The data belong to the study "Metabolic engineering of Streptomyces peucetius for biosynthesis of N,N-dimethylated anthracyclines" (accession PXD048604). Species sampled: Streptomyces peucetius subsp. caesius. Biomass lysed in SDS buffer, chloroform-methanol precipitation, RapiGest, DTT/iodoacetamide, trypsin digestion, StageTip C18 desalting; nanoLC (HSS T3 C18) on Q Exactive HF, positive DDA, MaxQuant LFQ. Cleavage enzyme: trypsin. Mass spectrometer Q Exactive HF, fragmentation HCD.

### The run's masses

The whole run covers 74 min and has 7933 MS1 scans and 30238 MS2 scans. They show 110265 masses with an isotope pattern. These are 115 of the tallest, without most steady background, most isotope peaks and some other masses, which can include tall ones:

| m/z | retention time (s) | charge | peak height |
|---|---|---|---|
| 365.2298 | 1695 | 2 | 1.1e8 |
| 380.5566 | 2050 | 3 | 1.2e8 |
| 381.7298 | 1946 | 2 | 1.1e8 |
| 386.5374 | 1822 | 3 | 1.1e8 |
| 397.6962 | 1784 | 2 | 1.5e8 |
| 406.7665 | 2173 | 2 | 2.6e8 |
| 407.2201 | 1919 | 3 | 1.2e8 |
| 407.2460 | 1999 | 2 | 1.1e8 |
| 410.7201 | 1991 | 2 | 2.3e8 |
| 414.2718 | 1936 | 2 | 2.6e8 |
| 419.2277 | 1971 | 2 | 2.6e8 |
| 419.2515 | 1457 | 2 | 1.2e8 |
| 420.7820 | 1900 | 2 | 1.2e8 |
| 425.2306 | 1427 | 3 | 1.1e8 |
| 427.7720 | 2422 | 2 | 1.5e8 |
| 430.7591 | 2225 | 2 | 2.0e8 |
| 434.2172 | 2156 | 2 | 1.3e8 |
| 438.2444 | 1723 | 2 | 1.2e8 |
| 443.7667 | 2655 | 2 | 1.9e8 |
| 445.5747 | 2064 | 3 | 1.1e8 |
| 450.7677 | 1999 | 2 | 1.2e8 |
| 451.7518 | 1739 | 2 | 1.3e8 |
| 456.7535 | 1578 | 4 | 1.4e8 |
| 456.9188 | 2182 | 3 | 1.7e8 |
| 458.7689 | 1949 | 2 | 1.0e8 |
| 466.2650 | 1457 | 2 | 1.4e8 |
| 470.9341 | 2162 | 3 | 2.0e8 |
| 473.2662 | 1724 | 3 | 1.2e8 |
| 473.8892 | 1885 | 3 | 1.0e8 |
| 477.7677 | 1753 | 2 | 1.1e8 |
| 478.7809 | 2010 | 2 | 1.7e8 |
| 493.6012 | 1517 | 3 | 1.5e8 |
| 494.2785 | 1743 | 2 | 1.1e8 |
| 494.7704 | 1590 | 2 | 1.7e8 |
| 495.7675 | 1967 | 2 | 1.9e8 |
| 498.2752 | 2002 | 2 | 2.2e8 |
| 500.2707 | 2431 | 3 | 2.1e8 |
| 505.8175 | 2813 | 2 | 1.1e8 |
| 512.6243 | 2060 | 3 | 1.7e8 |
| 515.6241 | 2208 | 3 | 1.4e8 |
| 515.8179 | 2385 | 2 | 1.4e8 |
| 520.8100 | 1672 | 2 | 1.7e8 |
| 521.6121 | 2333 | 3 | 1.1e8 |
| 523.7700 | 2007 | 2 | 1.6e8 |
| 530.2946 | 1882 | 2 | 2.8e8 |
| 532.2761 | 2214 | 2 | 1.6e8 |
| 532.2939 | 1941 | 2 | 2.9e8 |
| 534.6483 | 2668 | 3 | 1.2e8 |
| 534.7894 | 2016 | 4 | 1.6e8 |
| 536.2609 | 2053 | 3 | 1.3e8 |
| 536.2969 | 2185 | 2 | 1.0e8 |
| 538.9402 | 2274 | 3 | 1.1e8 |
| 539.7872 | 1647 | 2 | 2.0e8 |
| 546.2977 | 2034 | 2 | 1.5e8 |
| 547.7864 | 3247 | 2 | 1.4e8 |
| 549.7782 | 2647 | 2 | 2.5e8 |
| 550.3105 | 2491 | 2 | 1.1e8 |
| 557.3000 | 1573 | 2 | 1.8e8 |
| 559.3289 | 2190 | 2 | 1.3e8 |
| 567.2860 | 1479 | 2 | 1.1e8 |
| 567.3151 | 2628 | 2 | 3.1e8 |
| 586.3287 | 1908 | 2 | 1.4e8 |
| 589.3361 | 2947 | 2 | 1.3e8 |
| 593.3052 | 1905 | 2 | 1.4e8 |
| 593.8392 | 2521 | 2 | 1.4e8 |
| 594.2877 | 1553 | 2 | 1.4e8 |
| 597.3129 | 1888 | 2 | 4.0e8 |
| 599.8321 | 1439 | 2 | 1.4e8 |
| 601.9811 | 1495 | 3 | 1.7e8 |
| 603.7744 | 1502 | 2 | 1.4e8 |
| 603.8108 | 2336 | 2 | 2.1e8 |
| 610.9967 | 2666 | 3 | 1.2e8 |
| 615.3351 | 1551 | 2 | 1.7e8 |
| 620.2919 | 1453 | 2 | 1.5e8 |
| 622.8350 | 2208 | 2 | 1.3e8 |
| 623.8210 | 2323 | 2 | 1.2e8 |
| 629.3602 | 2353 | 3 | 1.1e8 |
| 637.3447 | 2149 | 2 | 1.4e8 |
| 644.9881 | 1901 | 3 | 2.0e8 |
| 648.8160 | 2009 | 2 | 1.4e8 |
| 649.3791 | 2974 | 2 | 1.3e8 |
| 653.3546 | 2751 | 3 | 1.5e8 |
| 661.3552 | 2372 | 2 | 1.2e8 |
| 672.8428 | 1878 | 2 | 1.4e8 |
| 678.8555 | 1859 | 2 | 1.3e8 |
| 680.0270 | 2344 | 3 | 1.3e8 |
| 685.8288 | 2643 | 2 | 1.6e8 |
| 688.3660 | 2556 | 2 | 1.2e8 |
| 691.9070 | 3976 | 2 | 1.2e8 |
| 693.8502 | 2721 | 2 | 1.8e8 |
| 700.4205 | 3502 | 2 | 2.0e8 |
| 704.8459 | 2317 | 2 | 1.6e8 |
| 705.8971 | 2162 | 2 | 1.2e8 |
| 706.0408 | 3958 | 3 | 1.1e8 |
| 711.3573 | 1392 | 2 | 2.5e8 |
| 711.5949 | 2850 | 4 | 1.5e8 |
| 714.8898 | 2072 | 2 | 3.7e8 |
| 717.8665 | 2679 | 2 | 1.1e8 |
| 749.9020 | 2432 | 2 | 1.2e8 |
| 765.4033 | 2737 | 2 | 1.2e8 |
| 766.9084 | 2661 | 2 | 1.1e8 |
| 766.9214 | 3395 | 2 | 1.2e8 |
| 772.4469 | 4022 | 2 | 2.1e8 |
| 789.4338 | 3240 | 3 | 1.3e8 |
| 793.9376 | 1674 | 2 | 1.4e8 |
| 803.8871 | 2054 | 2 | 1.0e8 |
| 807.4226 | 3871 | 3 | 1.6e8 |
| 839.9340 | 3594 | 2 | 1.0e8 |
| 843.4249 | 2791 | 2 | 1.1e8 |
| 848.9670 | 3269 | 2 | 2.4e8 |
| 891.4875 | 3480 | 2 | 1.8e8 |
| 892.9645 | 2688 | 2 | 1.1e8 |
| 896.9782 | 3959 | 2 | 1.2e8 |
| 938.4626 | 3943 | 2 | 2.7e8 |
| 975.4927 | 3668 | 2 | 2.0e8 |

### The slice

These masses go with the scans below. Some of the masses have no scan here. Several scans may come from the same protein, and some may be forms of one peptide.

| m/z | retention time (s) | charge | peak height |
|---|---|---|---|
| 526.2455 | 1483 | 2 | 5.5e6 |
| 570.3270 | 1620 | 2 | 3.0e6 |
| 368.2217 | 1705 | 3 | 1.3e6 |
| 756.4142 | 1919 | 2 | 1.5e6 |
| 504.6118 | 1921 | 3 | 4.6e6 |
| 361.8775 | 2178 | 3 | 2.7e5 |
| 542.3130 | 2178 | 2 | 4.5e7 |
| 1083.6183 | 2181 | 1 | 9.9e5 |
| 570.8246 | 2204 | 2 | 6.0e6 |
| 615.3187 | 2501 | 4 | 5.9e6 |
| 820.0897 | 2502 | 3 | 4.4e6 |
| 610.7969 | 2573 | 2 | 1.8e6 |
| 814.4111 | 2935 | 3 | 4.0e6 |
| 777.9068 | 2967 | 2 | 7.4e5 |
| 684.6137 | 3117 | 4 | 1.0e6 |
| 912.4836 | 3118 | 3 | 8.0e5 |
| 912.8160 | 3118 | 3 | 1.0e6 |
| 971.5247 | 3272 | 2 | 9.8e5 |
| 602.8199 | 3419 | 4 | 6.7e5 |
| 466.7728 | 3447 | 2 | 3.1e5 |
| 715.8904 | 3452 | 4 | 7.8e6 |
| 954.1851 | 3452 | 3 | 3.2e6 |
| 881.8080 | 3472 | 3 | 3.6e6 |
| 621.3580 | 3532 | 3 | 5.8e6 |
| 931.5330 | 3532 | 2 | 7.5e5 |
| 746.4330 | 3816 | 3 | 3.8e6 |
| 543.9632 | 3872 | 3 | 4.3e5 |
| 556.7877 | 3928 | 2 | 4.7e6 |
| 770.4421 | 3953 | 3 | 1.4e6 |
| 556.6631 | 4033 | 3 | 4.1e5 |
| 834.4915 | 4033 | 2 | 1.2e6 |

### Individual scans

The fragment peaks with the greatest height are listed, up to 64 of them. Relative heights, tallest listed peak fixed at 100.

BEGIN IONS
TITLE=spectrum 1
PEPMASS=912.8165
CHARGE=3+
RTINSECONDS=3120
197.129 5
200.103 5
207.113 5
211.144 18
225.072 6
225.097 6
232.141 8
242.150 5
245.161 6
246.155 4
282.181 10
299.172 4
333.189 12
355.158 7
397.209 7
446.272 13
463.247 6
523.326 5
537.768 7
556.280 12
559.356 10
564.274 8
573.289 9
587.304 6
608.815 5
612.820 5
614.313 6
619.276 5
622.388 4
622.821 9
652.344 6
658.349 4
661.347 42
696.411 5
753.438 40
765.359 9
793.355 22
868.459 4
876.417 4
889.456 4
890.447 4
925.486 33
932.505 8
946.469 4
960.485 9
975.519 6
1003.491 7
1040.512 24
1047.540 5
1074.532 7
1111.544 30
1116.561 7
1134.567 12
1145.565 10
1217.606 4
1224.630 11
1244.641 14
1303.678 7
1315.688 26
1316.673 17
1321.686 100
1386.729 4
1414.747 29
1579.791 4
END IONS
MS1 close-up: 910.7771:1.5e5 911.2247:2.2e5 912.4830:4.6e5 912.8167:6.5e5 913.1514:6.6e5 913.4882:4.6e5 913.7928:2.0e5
Sequences that fit:
#1 AVGQGDAGHPLLGAAVPLADGDGHLLTGR as its M+1 isotope	0.99
Peak identities:
197.129 → internal-VP
200.103 → internal-GAA
211.144 → internal-PL
232.141 → y2
242.150 → internal-LGA
282.181 → internal-PLA
299.172 → internal-GAAV
333.189 → y3
397.209 → internal-PLAD
446.272 → y4
463.247 → y9++
523.326 → internal-PLLGAA
556.280 → y11++
559.356 → y5
587.304 → b13++
612.820 → y12++
614.313 → b14-NH3++
622.821 → b14++
652.344 → y13-H2O++
658.349 → b15++
661.347 → y13++
696.411 → y6
753.438 → y7
765.359 → a9
793.355 → b9
868.459 → y8
925.486 → y9
1003.491 → b11
1040.512 → y10
1111.544 → y11
1145.565 → b25++
1224.630 → y12
1244.641 → b14
1303.678 → y13-H2O
1315.688 → b15
1321.686 → y13
1414.747 → b16

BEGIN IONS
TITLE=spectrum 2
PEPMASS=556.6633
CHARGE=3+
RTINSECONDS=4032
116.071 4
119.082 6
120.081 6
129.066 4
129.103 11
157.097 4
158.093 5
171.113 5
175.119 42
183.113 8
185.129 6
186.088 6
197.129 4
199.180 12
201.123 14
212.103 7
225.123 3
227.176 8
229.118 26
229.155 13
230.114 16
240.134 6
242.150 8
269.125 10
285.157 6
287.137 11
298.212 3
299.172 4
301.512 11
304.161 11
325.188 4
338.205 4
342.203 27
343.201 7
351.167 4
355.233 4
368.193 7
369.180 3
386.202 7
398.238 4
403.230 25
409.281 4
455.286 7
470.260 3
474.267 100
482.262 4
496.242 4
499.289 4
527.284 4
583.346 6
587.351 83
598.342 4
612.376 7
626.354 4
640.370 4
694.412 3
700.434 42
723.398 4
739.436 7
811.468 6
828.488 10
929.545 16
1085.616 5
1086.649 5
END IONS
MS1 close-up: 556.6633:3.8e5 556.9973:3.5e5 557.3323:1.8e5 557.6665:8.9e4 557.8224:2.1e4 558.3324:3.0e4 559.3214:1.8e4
Sequences that fit:
#1 LDLLQGVTQLIAVER	0.99
Peak identities:
129.103 → internal-GV-CO
157.097 → internal-GV
158.093 → y1-NH3
171.113 → internal-AV
175.119 → y1
185.129 → internal-IA
186.088 → internal-QG
199.180 → internal-LL-CO
201.123 → a2
212.103 → internal-TQ-H2O
227.176 → internal-LL
229.118 → b2
230.114 → internal-TQ
242.150 → internal-LQ
285.157 → internal-QGV
287.137 → y2-NH3
298.212 → internal-LIA
299.172 → internal-LQG
304.161 → y2
342.203 → b3
355.233 → internal-LLQ
386.202 → y3-NH3
398.238 → internal-LQGV
403.230 → y3
455.286 → b4
470.260 → internal-DLLQ
474.267 → y4
583.346 → b5
587.351 → y5
598.342 → y11-H2O++
612.376 → a6
640.370 → b6
700.434 → y6
739.436 → b7
811.468 → y7-NH3
828.488 → y7
929.545 → y8

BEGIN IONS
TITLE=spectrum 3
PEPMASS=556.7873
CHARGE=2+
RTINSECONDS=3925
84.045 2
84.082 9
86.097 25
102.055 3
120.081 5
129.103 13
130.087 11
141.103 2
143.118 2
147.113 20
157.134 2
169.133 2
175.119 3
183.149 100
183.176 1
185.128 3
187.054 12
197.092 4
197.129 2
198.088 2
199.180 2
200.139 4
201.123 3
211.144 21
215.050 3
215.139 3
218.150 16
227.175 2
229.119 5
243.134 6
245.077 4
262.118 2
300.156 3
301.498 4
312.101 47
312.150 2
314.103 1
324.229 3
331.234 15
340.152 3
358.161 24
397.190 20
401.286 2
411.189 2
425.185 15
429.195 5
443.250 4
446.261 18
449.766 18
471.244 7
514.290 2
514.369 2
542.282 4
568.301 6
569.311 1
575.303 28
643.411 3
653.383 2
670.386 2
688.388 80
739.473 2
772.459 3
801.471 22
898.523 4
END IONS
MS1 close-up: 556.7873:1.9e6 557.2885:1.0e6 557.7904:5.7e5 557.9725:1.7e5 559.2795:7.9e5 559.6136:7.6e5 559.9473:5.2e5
Sequences that fit:
#1 C(+39.99)APILEDLAK	0.75
Peak identities:
84.045 → immonium E-H2O
84.082 → immonium K-NH3
86.097 → immonium L/I
102.055 → immonium E
129.103 → y1-H2O
130.087 → y1-NH3
147.113 → y1
157.134 → internal-LA-CO
183.149 → internal-PI-CO
185.128 → internal-LA
187.054 → a2
199.180 → internal-IL-CO
200.139 → y2-H2O
201.123 → y2-NH3
211.144 → internal-PI
215.050 → b2
215.139 → internal-LE-CO
218.150 → y2
227.175 → internal-IL
229.119 → internal-DL
243.134 → internal-LE
245.077 → internal-ED
300.156 → internal-DLA
312.101 → b3
324.229 → internal-PIL
331.234 → y3
340.152 → internal-LED-H2O
358.161 → internal-LED
397.190 → a4
425.185 → b4
429.195 → internal-EDLA
446.261 → y4
449.766 → y8++
471.244 → internal-ILED
568.301 → internal-PILED
575.303 → y5
688.388 → y6
801.471 → y7
898.523 → y8

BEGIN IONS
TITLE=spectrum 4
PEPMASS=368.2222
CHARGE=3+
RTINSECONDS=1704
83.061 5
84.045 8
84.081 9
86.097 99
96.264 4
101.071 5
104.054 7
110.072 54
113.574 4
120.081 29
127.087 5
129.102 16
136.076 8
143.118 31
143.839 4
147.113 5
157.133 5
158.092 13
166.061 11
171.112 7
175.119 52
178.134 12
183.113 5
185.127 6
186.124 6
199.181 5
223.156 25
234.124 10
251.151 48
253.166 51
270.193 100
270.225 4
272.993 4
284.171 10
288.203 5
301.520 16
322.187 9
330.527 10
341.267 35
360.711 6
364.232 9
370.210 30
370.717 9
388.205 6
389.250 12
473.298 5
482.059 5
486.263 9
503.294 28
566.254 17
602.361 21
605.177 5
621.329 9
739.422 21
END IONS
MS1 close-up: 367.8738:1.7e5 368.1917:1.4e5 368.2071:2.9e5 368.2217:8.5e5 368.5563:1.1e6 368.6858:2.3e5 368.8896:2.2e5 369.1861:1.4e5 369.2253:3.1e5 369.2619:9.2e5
Sequences that fit:
#1 LHLHVNTLR	0.99
Peak identities:
86.097 → immonium L/I
110.072 → immonium H
158.092 → y1-NH3
175.119 → y1
186.124 → y3-H2O++
223.156 → a2
251.151 → b2
270.193 → y2-H2O
288.203 → y2
330.527 → y8+++
364.232 → b3
370.210 → y6++
389.250 → y3
486.263 → y4-NH3
503.294 → y4
602.361 → y5
739.422 → y6

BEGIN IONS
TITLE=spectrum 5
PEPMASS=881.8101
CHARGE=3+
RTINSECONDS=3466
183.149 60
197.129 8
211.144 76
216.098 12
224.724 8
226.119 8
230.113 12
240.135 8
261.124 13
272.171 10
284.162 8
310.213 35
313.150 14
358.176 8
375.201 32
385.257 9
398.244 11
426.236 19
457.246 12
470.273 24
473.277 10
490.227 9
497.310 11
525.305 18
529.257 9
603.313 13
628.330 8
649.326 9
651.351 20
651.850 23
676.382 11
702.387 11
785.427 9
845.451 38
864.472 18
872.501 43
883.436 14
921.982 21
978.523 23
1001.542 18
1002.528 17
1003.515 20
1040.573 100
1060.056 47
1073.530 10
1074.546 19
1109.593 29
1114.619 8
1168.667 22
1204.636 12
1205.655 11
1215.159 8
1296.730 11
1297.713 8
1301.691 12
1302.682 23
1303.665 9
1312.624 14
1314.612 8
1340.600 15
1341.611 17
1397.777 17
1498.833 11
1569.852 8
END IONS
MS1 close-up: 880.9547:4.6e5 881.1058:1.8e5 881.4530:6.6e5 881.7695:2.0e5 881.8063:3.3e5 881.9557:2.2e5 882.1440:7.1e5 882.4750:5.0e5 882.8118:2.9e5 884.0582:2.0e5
Sequences that fit:
#1 SGAPLVYLDSAATTQKPLQVLDAER	0.99
Peak identities:
183.149 → internal-PL-CO
211.144 → internal-PL
216.098 → b3
226.119 → internal-GAP
230.113 → internal-TQ
310.213 → internal-PLV
313.150 → b4
358.176 → y3-NH3
375.201 → y3
398.244 → a5
426.236 → b5
473.277 → internal-PLVY
490.227 → y4
497.310 → a6
525.305 → b6
603.313 → y5
702.387 → y6
785.427 → y14++
864.472 → y16++
921.982 → y17++
978.523 → y18++
1003.515 → b10
1040.573 → y9
1060.056 → y19++
1074.546 → b11
1109.593 → y20++
1168.667 → y10
1205.655 → y22-H2O++
1296.730 → y11
1397.777 → y12
1498.833 → y13
1569.852 → y14

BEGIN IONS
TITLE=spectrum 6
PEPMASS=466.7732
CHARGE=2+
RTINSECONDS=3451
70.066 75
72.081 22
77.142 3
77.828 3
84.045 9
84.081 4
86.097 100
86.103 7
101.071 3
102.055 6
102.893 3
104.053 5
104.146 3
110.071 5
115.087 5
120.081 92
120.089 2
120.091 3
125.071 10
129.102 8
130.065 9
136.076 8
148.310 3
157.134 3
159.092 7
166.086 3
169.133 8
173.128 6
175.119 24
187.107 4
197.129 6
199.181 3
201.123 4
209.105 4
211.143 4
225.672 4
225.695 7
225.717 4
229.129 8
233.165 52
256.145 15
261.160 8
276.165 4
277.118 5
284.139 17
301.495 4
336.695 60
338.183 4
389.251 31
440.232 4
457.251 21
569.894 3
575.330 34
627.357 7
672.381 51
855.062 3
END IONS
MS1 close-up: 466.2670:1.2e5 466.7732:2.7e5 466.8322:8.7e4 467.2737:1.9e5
Sequences that fit:
#1 FLPWLTR	0.99
Peak identities:
70.066 → immonium P
86.097 → immonium L/I
120.081 → immonium F
159.092 → immonium W
175.119 → y1
211.143 → internal-LP
233.165 → a2
256.145 → internal-PW-CO
261.160 → b2
276.165 → y2
284.139 → internal-PW
336.695 → y5++
389.251 → y3
575.330 → y4
672.381 → y5

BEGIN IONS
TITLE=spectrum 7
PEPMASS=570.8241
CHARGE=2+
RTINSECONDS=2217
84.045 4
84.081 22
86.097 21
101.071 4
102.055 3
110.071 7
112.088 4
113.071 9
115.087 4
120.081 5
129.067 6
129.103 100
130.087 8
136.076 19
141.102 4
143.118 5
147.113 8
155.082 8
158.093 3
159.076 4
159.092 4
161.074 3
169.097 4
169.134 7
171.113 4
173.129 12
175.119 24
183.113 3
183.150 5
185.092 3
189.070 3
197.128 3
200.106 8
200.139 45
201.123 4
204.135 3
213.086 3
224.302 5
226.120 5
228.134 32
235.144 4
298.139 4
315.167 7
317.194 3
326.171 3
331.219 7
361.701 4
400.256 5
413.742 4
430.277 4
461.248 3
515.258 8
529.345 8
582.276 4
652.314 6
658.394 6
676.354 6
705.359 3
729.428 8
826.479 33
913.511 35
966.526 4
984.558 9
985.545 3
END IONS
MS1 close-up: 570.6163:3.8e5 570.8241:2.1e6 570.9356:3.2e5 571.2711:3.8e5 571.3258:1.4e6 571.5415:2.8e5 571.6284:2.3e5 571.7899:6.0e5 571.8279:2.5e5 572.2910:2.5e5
Sequences that fit:
#1 (+57.02)-VASPAEVIAAR	0.70
Peak identities:
84.045 → immonium E-H2O
86.097 → immonium L/I
102.055 → immonium E
112.088 → immonium R-NH3
129.103 → a1
141.102 → internal-PA-CO
158.093 → y1-NH3
159.076 → internal-AS
169.097 → internal-PA
175.119 → y1
185.092 → internal-SP
200.139 → a2
228.134 → b2
298.139 → internal-PAE
315.167 → b3
317.194 → y3
413.742 → y8++
430.277 → y4
529.345 → y5
658.394 → y6
729.428 → y7
826.479 → y8
913.511 → y9
966.526 → b10

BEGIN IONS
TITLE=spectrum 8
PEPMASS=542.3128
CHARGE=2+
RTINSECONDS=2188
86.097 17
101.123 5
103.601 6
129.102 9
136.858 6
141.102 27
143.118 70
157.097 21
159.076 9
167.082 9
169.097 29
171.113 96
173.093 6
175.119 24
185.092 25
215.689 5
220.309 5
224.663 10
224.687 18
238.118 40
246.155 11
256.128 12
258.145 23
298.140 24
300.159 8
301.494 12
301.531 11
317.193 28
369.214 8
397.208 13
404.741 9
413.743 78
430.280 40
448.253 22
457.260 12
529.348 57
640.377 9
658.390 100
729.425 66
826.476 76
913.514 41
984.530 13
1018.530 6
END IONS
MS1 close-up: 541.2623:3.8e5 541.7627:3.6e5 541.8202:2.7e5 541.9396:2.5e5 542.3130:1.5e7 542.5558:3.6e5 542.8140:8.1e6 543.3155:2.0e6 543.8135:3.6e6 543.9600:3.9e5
Sequences that fit:
#1 VASPAEVIAAR	0.99
Peak identities:
86.097 → immonium L/I
141.102 → internal-PA-CO
143.118 → a2
157.097 → internal-SP-CO
159.076 → internal-AS
167.082 → internal-SP-H2O
169.097 → internal-PA
171.113 → b2
175.119 → y1
185.092 → internal-SP
238.118 → internal-ASP-H2O
246.155 → y2
256.128 → internal-ASP
258.145 → b3
298.140 → internal-PAE
317.193 → y3
397.208 → internal-PAEV
404.741 → y8-H2O++
413.743 → y8++
430.280 → y4
448.253 → y9-H2O++
457.260 → y9++
529.348 → y5
640.377 → y6-H2O
658.390 → y6
729.425 → y7
826.476 → y8
913.514 → y9

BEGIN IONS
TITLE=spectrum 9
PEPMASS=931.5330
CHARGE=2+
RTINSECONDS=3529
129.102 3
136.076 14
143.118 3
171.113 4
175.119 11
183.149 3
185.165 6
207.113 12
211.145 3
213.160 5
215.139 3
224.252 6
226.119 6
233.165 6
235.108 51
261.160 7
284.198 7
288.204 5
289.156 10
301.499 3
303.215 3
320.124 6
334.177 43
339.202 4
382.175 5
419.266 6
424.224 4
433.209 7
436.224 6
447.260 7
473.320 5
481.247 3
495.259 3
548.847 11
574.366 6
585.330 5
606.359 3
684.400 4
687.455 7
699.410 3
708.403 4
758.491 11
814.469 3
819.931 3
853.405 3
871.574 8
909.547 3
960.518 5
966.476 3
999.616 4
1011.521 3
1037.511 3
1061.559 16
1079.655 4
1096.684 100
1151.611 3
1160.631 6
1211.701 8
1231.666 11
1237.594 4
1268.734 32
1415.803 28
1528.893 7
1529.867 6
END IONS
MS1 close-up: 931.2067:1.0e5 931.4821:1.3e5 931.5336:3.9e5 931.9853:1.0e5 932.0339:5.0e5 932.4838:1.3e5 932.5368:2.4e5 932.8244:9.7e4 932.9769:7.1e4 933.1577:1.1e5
Sequences that fit:
#1 YAVLFGDPQLALTAVKR	0.99
Peak identities:
136.076 → immonium Y
143.118 → internal-AV-CO
171.113 → internal-AV
175.119 → y1
185.165 → internal-VL-CO
207.113 → a2
213.160 → internal-VL
226.119 → internal-PQ
233.165 → internal-LF-CO
235.108 → b2
261.160 → internal-LF
284.198 → internal-AVL
303.215 → y2
320.124 → internal-FGD
334.177 → b3
339.202 → internal-PQL
419.266 → a4
433.209 → internal-LFGD
447.260 → b4
473.320 → y4
548.847 → y10++
574.366 → y5
606.359 → y11++
687.455 → y6
708.403 → y13++
758.491 → y7
871.574 → y8
1079.655 → y10-NH3
1096.684 → y10
1211.701 → y11
1268.734 → y12
1415.803 → y13
1528.893 → y14
Looks chimeric with: LTDDSVAVTFEVPAELR (2+, m/z 931.49): b2 215.139, y2 288.204, y6 684.400, y8 960.518, y9 1061.559, y10 1160.631, y11 1231.666

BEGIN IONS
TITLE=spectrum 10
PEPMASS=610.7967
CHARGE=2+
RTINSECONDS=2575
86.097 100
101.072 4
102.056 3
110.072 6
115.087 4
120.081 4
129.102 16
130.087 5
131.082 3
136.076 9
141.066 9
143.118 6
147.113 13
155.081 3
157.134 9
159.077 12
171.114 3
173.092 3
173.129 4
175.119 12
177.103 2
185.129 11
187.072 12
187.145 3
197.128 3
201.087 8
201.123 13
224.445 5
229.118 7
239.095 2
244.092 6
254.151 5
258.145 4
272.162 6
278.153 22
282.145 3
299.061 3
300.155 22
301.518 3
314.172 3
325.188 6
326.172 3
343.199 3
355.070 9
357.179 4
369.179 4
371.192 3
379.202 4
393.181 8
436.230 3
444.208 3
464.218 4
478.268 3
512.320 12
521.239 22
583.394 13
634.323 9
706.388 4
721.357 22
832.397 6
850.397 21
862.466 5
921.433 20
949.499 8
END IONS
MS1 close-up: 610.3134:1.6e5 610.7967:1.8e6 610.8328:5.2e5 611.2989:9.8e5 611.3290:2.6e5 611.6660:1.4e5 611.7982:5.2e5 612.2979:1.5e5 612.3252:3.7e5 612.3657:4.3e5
Sequences that fit:
#1 ADLAESLGADMK	0.99
Peak identities:
86.097 → immonium L/I
102.056 → immonium E
129.102 → y1-H2O
130.087 → y1-NH3
143.118 → internal-LG-CO
147.113 → y1
157.134 → internal-LA-CO
159.077 → a2
171.114 → internal-LG
173.092 → internal-AE-CO
173.129 → internal-SL-CO
185.129 → internal-LA
187.072 → b2
201.087 → internal-AE
201.123 → internal-SL
229.118 → internal-DL
244.092 → internal-GAD
258.145 → internal-SLG
272.162 → a3
278.153 → y2
282.145 → b3-H2O
300.155 → b3
314.172 → internal-LAE
343.199 → a4
357.179 → internal-LGAD
371.192 → b4
393.181 → y3
464.218 → y4
521.239 → y5
634.323 → y6
721.357 → y7
850.397 → y8
921.433 → y9
Looks chimeric with: TGLSGVEVVMTK (2+, m/z 610.83): y3 379.202, y4 478.268, y8 862.466, y9 949.499

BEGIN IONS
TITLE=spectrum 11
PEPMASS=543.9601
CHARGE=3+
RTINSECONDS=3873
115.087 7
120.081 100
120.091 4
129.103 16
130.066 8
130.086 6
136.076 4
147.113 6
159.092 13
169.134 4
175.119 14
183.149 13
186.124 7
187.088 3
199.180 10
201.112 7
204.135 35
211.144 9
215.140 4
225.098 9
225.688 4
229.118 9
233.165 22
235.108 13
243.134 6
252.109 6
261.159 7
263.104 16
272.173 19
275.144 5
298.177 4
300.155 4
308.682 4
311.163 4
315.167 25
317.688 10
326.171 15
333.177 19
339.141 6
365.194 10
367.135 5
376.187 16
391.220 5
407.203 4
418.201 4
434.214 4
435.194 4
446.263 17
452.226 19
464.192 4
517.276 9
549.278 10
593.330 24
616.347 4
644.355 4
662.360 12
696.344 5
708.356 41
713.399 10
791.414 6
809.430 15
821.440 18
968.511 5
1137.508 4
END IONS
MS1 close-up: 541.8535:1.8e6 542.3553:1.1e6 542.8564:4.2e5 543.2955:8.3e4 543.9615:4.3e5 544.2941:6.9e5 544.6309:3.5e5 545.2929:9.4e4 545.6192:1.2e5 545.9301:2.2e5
Sequences that fit:
#1 LNHSPLFLDFLEGK	0.99
Peak identities:
120.081 → immonium F
129.103 → y1-H2O
130.086 → y1-NH3
147.113 → y1
183.149 → internal-PL-CO
186.124 → y2-H2O
204.135 → y2
211.144 → internal-PL
215.140 → internal-LE-CO
225.098 → internal-HS
229.118 → internal-LD
233.165 → internal-LF-CO
235.108 → internal-DF-CO
243.134 → internal-LE
252.109 → internal-NH
261.159 → internal-LF
263.104 → internal-DF
275.144 → b5++
298.177 → internal-SPL
300.155 → internal-LEG
315.167 → y3-H2O
333.177 → y3
339.141 → internal-NHS
365.194 → b3
376.187 → internal-FLD
434.214 → b4-H2O
435.194 → b4-NH3
446.263 → y4
452.226 → b4
549.278 → b5
593.330 → y5
644.355 → b6-H2O
662.360 → b6
708.356 → y6
791.414 → b7-H2O
809.430 → b7
821.440 → y7
968.511 → y8

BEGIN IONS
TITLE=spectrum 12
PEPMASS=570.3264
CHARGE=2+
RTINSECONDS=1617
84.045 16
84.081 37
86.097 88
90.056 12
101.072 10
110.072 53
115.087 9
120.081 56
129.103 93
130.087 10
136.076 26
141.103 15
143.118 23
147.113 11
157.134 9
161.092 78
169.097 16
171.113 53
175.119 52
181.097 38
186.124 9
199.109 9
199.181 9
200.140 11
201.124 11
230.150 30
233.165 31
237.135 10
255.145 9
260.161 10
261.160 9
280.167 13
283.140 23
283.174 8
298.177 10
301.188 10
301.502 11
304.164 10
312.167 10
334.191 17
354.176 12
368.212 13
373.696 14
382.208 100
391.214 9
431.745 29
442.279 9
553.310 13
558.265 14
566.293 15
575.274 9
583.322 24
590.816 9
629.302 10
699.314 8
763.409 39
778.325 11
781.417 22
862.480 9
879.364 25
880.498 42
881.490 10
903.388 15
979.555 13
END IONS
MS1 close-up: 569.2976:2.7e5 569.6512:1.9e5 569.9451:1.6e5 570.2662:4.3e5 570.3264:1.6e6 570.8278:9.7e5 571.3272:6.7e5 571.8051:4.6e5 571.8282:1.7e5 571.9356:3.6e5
Sequences that fit:
#1 TKAPANPTVVAA	0.99
Peak identities:
84.081 → immonium K-NH3
90.056 → y1
161.092 → y2
230.150 → b2
260.161 → y3
280.167 → internal-PTV-H2O
283.140 → internal-PAN
283.174 → b3-H2O
298.177 → internal-PTV
301.188 → b3
354.176 → internal-APAN
382.208 → b8-H2O++
391.214 → b8++
431.745 → b9-H2O++
566.293 → b6-NH3
583.322 → b6
763.409 → b8-H2O
781.417 → b8
862.480 → b9-H2O
880.498 → b9
979.555 → b10

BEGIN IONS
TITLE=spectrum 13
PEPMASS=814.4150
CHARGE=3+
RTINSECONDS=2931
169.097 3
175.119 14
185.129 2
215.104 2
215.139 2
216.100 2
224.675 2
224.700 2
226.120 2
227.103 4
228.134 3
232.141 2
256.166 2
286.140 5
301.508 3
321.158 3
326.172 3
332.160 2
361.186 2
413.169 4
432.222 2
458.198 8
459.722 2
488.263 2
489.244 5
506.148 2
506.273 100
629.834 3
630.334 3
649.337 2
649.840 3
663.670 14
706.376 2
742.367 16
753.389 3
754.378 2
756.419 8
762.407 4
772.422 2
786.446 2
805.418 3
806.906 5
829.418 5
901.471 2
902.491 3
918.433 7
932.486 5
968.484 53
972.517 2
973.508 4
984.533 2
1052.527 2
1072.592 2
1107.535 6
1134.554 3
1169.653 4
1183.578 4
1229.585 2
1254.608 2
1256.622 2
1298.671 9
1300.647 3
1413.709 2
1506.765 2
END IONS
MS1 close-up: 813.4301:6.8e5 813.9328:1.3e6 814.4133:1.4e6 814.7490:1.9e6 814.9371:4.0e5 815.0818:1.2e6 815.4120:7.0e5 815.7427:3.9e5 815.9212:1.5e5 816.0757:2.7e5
Sequences that fit:
#1 (-17.03)-QLLDGYRPGAEALRPEADPAYR	0.90
Peak identities:
169.097 → internal-PA
175.119 → y1
185.129 → internal-AL
226.120 → internal-PGA
227.103 → internal-PE
286.140 → internal-LDG
321.158 → y2-NH3
332.160 → internal-PAY
413.169 → internal-PEAD
459.722 → y8++
488.263 → y4-H2O
489.244 → y4-NH3
506.273 → y4
629.834 → y11++
630.334 → y11++ 13C
753.389 → b14-H2O++
762.407 → b14++
806.906 → y15++
829.418 → b7
918.433 → y8
968.484 → b18++
1052.527 → b20++
1183.578 → b11
1254.608 → b12
1506.765 → b14-NH3

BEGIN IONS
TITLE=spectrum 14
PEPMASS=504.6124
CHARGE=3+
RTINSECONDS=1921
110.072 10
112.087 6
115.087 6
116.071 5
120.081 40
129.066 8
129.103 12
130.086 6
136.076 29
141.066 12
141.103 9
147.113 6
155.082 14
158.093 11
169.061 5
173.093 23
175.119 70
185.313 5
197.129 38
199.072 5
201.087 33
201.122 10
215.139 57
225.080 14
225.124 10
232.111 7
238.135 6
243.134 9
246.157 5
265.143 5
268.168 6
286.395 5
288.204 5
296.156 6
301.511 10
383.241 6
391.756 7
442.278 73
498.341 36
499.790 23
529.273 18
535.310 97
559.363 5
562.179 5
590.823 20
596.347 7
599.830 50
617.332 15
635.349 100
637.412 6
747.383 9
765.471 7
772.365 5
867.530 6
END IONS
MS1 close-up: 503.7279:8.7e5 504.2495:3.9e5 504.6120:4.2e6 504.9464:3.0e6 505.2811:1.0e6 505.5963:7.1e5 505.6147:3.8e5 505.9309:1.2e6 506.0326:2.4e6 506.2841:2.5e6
Sequences that fit:
#1 ELAEADTQRPLLR	0.99
Peak identities:
112.087 → immonium R-NH3
158.093 → y1-NH3
173.093 → internal-AE-CO
175.119 → y1
201.087 → internal-AE
215.139 → a2
225.124 → b2-H2O
243.134 → b2
288.204 → y2
383.241 → y6-NH3++
391.756 → y6++
442.278 → y7++
498.341 → y4
499.790 → y8++
535.310 → y9++
590.823 → y10-H2O++
599.830 → y10++
635.349 → y11++
637.412 → y5-NH3
765.471 → y6-NH3

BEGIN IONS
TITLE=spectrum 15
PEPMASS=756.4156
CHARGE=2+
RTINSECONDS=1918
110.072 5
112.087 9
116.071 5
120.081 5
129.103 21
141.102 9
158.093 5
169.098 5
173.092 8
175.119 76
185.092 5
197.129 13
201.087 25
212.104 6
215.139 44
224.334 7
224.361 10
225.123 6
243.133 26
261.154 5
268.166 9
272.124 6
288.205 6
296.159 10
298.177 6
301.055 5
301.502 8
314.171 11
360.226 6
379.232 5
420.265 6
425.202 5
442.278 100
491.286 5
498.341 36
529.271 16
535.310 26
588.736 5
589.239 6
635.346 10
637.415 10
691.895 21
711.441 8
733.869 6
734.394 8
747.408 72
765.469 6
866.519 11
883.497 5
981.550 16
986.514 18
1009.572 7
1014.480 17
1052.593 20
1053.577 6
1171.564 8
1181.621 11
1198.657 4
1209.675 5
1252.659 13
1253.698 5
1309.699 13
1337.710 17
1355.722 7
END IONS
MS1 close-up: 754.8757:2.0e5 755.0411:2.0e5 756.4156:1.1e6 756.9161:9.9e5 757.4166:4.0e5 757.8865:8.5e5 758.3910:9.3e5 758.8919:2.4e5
The same neutral mass as scan 14, in a different charge state and at about the same time. Shared peaks include scan 14's b2, y1, y2, y4, y7++, y9++ and y11++.
Sequences that fit:
#1 ELAEADTQRPLLR	0.99
Peak identities:
112.087 → immonium R-NH3
158.093 → y1-NH3
173.092 → internal-AE-CO
175.119 → y1
201.087 → internal-AE
215.139 → a2
225.123 → b2-H2O
243.133 → b2
272.124 → internal-AEA
288.205 → y2
296.159 → b3-H2O
314.171 → b3
425.202 → b4-H2O
442.278 → y7++
498.341 → y4
535.310 → y9++
635.346 → y11++
637.415 → y5-NH3
691.895 → y12++
747.408 → precursor-H2O++
765.469 → y6-NH3
866.519 → y7-NH3
981.550 → y8-NH3
1014.480 → b9
1052.593 → y9-NH3
1181.621 → y10-NH3
1198.657 → y10
1252.659 → y11-NH3
1337.710 → b12

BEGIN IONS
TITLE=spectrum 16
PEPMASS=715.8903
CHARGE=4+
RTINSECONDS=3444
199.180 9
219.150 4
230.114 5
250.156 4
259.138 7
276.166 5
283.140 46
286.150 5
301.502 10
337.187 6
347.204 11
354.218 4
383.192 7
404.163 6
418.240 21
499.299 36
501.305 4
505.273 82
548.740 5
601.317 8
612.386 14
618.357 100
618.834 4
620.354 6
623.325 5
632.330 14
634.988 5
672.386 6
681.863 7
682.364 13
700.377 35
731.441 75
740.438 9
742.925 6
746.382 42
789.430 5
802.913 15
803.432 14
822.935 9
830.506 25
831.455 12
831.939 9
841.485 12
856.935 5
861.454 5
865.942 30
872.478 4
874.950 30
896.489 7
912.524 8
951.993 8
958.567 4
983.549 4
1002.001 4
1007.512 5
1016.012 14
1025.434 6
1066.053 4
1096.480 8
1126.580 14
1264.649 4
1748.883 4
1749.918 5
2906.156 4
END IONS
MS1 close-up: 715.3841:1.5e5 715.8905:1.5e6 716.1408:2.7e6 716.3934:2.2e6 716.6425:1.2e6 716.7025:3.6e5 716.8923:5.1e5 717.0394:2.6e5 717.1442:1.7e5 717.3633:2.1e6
Sequences that fit:
#1 ERFPAVPVTEHVEIGSPGQVLLSAATR	0.99
Peak identities:
230.114 → internal-SAA
259.138 → y2-NH3
276.166 → y2
283.140 → internal-PGQ
286.150 → b2
347.204 → y3
418.240 → y4
499.299 → y10-H2O++
505.273 → y5
601.317 → b5
618.357 → y6
623.325 → b11-H2O++
632.330 → b11++
634.988 → b18+++
672.386 → a6
681.863 → b12++
682.364 → b6-H2O
700.377 → b6
731.441 → y7
746.382 → b13++
802.913 → b14++
822.935 → b15-NH3++
830.506 → y8
865.942 → b16-H2O++
874.950 → b16++
896.489 → b8
951.993 → b18++
958.567 → y9
1007.512 → b19-NH3++
1016.012 → b19++
1126.580 → b10
1748.883 → b16

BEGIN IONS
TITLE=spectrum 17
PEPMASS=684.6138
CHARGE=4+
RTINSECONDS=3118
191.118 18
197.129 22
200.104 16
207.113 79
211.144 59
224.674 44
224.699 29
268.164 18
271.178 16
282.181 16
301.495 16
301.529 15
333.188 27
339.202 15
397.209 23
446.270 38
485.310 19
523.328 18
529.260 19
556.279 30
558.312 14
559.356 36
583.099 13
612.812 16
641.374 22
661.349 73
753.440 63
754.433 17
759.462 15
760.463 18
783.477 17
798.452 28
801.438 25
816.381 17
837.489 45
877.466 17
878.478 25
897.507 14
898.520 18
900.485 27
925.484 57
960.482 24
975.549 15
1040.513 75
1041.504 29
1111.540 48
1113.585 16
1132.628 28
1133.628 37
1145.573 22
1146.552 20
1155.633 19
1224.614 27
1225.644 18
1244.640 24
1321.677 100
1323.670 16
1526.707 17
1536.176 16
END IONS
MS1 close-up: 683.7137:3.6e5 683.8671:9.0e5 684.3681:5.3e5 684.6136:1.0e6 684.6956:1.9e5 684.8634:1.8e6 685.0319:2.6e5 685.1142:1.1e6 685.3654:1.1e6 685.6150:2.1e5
Sequences that fit:
#1 AVGQGDAGHPLLGAAVPLADGDGHLLTGR	0.90
Peak identities:
197.129 → internal-VP
200.104 → internal-GAA
211.144 → internal-PL
268.164 → internal-AVP
271.178 → y5-H2O++
282.181 → internal-PLA
333.188 → y3
339.202 → internal-AAVP
397.209 → internal-PLAD
446.270 → y4
556.279 → y11++
559.356 → y5
612.812 → y12++
661.349 → y13++
753.440 → y7
801.438 → y17-H2O++
925.484 → y9
1040.513 → y10
1111.540 → y11
1145.573 → b25++
1224.614 → y12
1244.640 → b14
1321.677 → y13
1323.670 → y28-H2O++

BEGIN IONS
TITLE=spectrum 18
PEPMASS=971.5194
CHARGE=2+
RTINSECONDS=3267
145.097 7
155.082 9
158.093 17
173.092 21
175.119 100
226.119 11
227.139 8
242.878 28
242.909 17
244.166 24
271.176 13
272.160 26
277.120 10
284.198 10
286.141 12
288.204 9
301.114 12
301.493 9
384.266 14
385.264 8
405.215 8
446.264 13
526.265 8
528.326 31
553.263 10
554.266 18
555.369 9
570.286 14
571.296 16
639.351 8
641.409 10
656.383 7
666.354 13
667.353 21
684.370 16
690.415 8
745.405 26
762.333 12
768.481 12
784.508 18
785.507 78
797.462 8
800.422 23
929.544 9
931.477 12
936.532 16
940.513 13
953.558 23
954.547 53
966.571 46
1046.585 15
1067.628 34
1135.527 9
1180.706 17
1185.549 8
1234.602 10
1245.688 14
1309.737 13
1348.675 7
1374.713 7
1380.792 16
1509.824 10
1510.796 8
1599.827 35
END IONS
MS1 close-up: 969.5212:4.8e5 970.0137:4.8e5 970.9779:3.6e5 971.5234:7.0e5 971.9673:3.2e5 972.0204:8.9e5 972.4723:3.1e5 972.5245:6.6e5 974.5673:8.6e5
Sequences that fit:
#1 TAVAPGAEAQDQLSTLLTR	0.90
Peak identities:
145.097 → a2
155.082 → b2-H2O
158.093 → y1-NH3
173.092 → b2
175.119 → y1
226.119 → internal-APG
244.166 → a3
272.160 → b3
690.415 → y6
800.422 → y15++
1046.585 → y9
1234.602 → b13-H2O
1245.688 → y11
1374.713 → y12
1599.827 → y15

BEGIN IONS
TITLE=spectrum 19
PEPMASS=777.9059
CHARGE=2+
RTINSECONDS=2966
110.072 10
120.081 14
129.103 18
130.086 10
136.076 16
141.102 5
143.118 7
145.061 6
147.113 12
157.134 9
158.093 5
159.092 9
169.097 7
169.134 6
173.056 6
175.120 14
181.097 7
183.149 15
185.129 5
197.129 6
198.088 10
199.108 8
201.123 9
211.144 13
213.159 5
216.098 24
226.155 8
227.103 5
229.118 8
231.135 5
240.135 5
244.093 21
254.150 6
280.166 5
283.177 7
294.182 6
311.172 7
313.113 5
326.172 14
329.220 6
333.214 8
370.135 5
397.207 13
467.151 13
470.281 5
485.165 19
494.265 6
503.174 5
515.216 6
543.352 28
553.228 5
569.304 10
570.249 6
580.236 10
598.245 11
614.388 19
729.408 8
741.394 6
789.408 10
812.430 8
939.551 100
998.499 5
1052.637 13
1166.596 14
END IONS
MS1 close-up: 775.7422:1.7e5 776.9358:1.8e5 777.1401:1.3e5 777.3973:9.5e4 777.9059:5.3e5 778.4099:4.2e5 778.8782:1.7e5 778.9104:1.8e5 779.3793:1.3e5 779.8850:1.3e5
Sequences that fit:
#1 N(+0.98)GDGGTLPLDAPISVK	0.98
Peak identities:
129.103 → y1-H2O
130.086 → y1-NH3
145.061 → a2
147.113 → y1
173.056 → b2
198.088 → internal-GGT-H2O
216.098 → internal-GGT
326.172 → internal-PLD
333.214 → y3
397.207 → internal-PLDA
470.281 → y9++
485.165 → b6-H2O
494.265 → internal-PLDAP
503.174 → b6
543.352 → y5
598.245 → b7-H2O
614.388 → y6
939.551 → y9
1052.637 → y10

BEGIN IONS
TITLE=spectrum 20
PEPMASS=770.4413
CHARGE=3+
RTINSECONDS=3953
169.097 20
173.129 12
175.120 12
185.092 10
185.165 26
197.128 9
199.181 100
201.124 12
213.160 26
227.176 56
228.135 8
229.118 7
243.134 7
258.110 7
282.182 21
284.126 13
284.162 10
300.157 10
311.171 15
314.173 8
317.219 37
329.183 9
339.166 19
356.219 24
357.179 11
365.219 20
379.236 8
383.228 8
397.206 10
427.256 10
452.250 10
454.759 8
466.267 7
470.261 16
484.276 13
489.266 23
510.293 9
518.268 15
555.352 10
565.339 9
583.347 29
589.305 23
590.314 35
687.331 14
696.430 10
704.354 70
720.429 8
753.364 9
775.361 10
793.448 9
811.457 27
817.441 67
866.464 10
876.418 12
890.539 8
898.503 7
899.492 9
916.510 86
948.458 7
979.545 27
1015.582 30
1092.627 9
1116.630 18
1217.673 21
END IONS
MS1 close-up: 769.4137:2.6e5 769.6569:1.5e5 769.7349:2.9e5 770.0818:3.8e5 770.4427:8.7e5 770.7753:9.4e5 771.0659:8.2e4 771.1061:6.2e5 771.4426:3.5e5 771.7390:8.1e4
Sequences that fit:
#1 LIEAGVLDPALTTVVLNTGDGLK	0.99
Peak identities:
169.097 → internal-PA
173.129 → internal-TV-CO
185.165 → internal-VL-CO
199.181 → a2
201.124 → internal-TV
213.160 → internal-VL
227.176 → b2
228.135 → internal-LN
229.118 → internal-LD
243.134 → internal-IE
258.110 → internal-EAG
282.182 → internal-PAL
284.126 → internal-DPA
311.171 → internal-LNT-H2O
314.173 → internal-IEA
317.219 → y3
329.183 → internal-LNT
356.219 → b3
357.179 → internal-EAGV
383.228 → internal-PALT
397.206 → internal-LDPA
427.256 → b4
466.267 → b5-H2O
484.276 → b5
489.266 → y5
555.352 → a6
565.339 → b6-H2O
583.347 → b6
590.314 → y6
687.331 → y7-NH3
696.430 → b7
704.354 → y7
793.448 → b8-H2O
811.457 → b8
817.441 → y8
898.503 → y9-H2O
916.510 → y9
979.545 → b10
1015.582 → y10
1092.627 → b11
1116.630 → y11
1217.673 → y12

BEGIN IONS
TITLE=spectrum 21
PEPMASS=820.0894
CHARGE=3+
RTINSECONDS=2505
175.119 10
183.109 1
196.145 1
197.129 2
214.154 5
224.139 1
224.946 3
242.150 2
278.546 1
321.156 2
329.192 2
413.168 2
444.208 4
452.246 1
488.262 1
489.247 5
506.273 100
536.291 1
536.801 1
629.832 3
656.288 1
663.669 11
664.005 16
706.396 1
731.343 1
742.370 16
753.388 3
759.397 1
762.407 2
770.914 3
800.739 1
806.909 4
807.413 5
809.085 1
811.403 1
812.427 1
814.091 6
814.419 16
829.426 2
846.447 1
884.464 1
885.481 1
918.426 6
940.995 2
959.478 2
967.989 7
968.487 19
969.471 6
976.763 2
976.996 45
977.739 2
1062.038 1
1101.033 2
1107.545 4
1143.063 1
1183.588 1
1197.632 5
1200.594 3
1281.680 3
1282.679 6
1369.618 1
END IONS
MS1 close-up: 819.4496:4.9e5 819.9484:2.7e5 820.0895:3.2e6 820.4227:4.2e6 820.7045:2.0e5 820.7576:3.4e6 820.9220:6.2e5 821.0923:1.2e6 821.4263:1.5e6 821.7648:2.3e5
Compared with scan 13, the neutral mass is about 17.02 Da heavier. The peaks in common include that scan's y1, y4, y8, y11++ and y15++. Shifted by that mass, divided by the ion's charge: scan 13's b7 to 846.447, b11 to 1200.594, b14++ to 770.914, b18++ to 976.996.
Sequences that fit:
#1 QLLDGYRPGAEALRPEADPAYR	0.90
Peak identities:
175.119 → y1
214.154 → a2
224.139 → b2-H2O
242.150 → b2
321.156 → y2-NH3
413.168 → internal-PEAD
452.246 → b4-H2O
488.262 → y4-H2O
489.247 → y4-NH3
506.273 → y4
629.832 → y11++
762.407 → b14-NH3++
770.914 → b14++
806.909 → y15++
807.413 → y15++ 13C
814.091 → precursor-H2O+++
814.419 → precursor-NH3+++
829.426 → b7-NH3
846.447 → b7
918.426 → y8
967.989 → b18-H2O++
968.487 → b18-NH3++
976.996 → b18++
1200.594 → b11

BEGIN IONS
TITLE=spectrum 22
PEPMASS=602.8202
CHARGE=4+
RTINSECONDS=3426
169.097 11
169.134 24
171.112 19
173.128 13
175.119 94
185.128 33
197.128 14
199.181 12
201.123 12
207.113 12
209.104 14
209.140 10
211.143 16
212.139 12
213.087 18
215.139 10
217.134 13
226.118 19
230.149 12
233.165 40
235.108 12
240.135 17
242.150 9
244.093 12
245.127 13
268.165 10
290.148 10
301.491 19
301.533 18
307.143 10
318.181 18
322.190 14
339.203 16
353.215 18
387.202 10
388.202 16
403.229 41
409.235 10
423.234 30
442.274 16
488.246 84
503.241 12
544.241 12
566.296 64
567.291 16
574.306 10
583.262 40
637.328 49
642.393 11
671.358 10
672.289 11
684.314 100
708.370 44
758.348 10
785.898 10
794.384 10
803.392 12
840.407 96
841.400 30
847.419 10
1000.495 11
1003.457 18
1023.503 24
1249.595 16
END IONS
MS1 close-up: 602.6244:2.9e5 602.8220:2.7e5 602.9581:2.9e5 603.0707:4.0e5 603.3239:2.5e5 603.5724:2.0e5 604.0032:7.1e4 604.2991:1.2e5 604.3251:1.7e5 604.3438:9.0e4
Sequences that fit:
#1 TKPVPFFVDKPDESLAAYLDR	0.90
Peak identities:
175.119 → y1
212.139 → b2-H2O
230.149 → b2
290.148 → y2
403.229 → y3
409.235 → b7++
566.296 → y4
637.328 → y5
708.370 → y6
785.898 → b14-NH3++
1249.595 → y11
Looks chimeric with: IFGLENEYGVTC(+57.02)TFR (3+, m/z 602.62): b3 318.181, y2 322.190, y3 423.234, y5 684.314, b7 803.392, y7 840.407

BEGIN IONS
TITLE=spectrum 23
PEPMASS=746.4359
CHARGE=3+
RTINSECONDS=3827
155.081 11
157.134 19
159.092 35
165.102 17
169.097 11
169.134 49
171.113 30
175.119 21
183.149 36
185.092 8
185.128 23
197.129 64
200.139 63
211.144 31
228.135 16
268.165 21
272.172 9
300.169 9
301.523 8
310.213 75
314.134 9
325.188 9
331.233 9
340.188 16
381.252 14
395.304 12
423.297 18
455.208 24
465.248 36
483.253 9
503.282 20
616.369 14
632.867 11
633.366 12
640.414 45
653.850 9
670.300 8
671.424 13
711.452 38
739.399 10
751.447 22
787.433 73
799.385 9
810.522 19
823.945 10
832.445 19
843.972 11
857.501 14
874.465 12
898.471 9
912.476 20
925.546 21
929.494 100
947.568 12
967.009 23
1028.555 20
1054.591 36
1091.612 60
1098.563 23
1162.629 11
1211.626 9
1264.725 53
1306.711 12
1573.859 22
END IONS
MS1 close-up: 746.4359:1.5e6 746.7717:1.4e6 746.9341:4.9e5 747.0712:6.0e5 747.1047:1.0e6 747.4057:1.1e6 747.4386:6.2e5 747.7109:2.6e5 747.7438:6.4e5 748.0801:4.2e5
Sequences that fit:
#1 VAAPVLLPGLGSAPHWQVVVAR	0.90
Peak identities:
159.092 → immonium W
171.113 → b2
175.119 → y1
228.135 → internal-GLG
268.165 → internal-APV
310.213 → internal-PVL
325.188 → internal-PGLG
381.252 → internal-APVL
423.297 → internal-PVLL
483.253 → internal-PGLGSA
653.850 → y12++
671.424 → y6
787.433 → y15++
843.972 → y16++
857.501 → y7
1091.612 → y9
1162.629 → y10
1306.711 → y12
1573.859 → y15

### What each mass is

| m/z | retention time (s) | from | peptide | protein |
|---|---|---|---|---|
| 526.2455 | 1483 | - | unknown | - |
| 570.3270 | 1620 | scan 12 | TKAPANPTVVAA | - |
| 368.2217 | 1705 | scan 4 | LHLHVNTLR | PucR family transcriptional regulator ligand-binding domain-containing protein (A0ABY6II75) |
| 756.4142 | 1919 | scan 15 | ELAEADTQRPLLR | - |
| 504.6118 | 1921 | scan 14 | ELAEADTQRPLLR | - |
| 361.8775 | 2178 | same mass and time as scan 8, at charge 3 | VASPAEVIAAR | - |
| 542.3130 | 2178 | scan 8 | VASPAEVIAAR | - |
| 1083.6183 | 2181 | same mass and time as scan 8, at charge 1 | VASPAEVIAAR | - |
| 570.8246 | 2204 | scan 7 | (+57.02)-VASPAEVIAAR (uncertain) | - |
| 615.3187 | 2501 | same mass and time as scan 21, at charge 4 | QLLDGYRPGAEALRPEADPAYR | - |
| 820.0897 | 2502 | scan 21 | QLLDGYRPGAEALRPEADPAYR | - |
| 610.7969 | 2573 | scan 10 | ADLAESLGADMK | ABC transporter substrate-binding protein (A0ABY6IHL3) |
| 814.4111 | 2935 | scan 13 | (-17.03)-QLLDGYRPGAEALRPEADPAYR | - |
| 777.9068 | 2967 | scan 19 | N(+0.98)GDGGTLPLDAPISVK | - |
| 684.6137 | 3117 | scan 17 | AVGQGDAGHPLLGAAVPLADGDGHLLTGR | - |
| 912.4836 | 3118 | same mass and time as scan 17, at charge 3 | AVGQGDAGHPLLGAAVPLADGDGHLLTGR | - |
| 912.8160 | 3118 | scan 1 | AVGQGDAGHPLLGAAVPLADGDGHLLTGR as its M+1 isotope | - |
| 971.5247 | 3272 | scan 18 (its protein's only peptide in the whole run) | TAVAPGAEAQDQLSTLLTR | dnrF (rests on one peptide) |
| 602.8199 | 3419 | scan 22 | TKPVPFFVDKPDESLAAYLDR | - |
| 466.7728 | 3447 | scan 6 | FLPWLTR | - |
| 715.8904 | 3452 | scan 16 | ERFPAVPVTEHVEIGSPGQVLLSAATR | - |
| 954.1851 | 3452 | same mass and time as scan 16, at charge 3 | ERFPAVPVTEHVEIGSPGQVLLSAATR | - |
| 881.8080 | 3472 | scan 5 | SGAPLVYLDSAATTQKPLQVLDAER | - |
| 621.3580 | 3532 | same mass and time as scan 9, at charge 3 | YAVLFGDPQLALTAVKR | - |
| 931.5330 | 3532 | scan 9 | YAVLFGDPQLALTAVKR | - |
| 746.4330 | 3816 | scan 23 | VAAPVLLPGLGSAPHWQVVVAR | PucR family transcriptional regulator ligand-binding domain-containing protein (A0ABY6II75) |
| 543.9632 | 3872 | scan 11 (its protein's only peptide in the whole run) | LNHSPLFLDFLEGK | hpnH (rests on one peptide) |
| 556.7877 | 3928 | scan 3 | C(+39.99)APILEDLAK (uncertain) | ABC transporter substrate-binding protein (A0ABY6IHL3), if the peptide is right |
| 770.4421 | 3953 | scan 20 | LIEAGVLDPALTTVVLNTGDGLK | - |
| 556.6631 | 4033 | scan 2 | LDLLQGVTQLIAVER | PucR family transcriptional regulator ligand-binding domain-containing protein (A0ABY6II75) |
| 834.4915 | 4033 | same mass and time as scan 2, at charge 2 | LDLLQGVTQLIAVER | PucR family transcriptional regulator ligand-binding domain-containing protein (A0ABY6II75) |

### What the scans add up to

- Scans 2, 4 and 23: 3 peptides of PucR family transcriptional regulator ligand-binding domain-containing protein (OGH68_29870, A0ABY6II75). These scans cover residues 258-272, 308-329 and 524-532 of its 562 residues.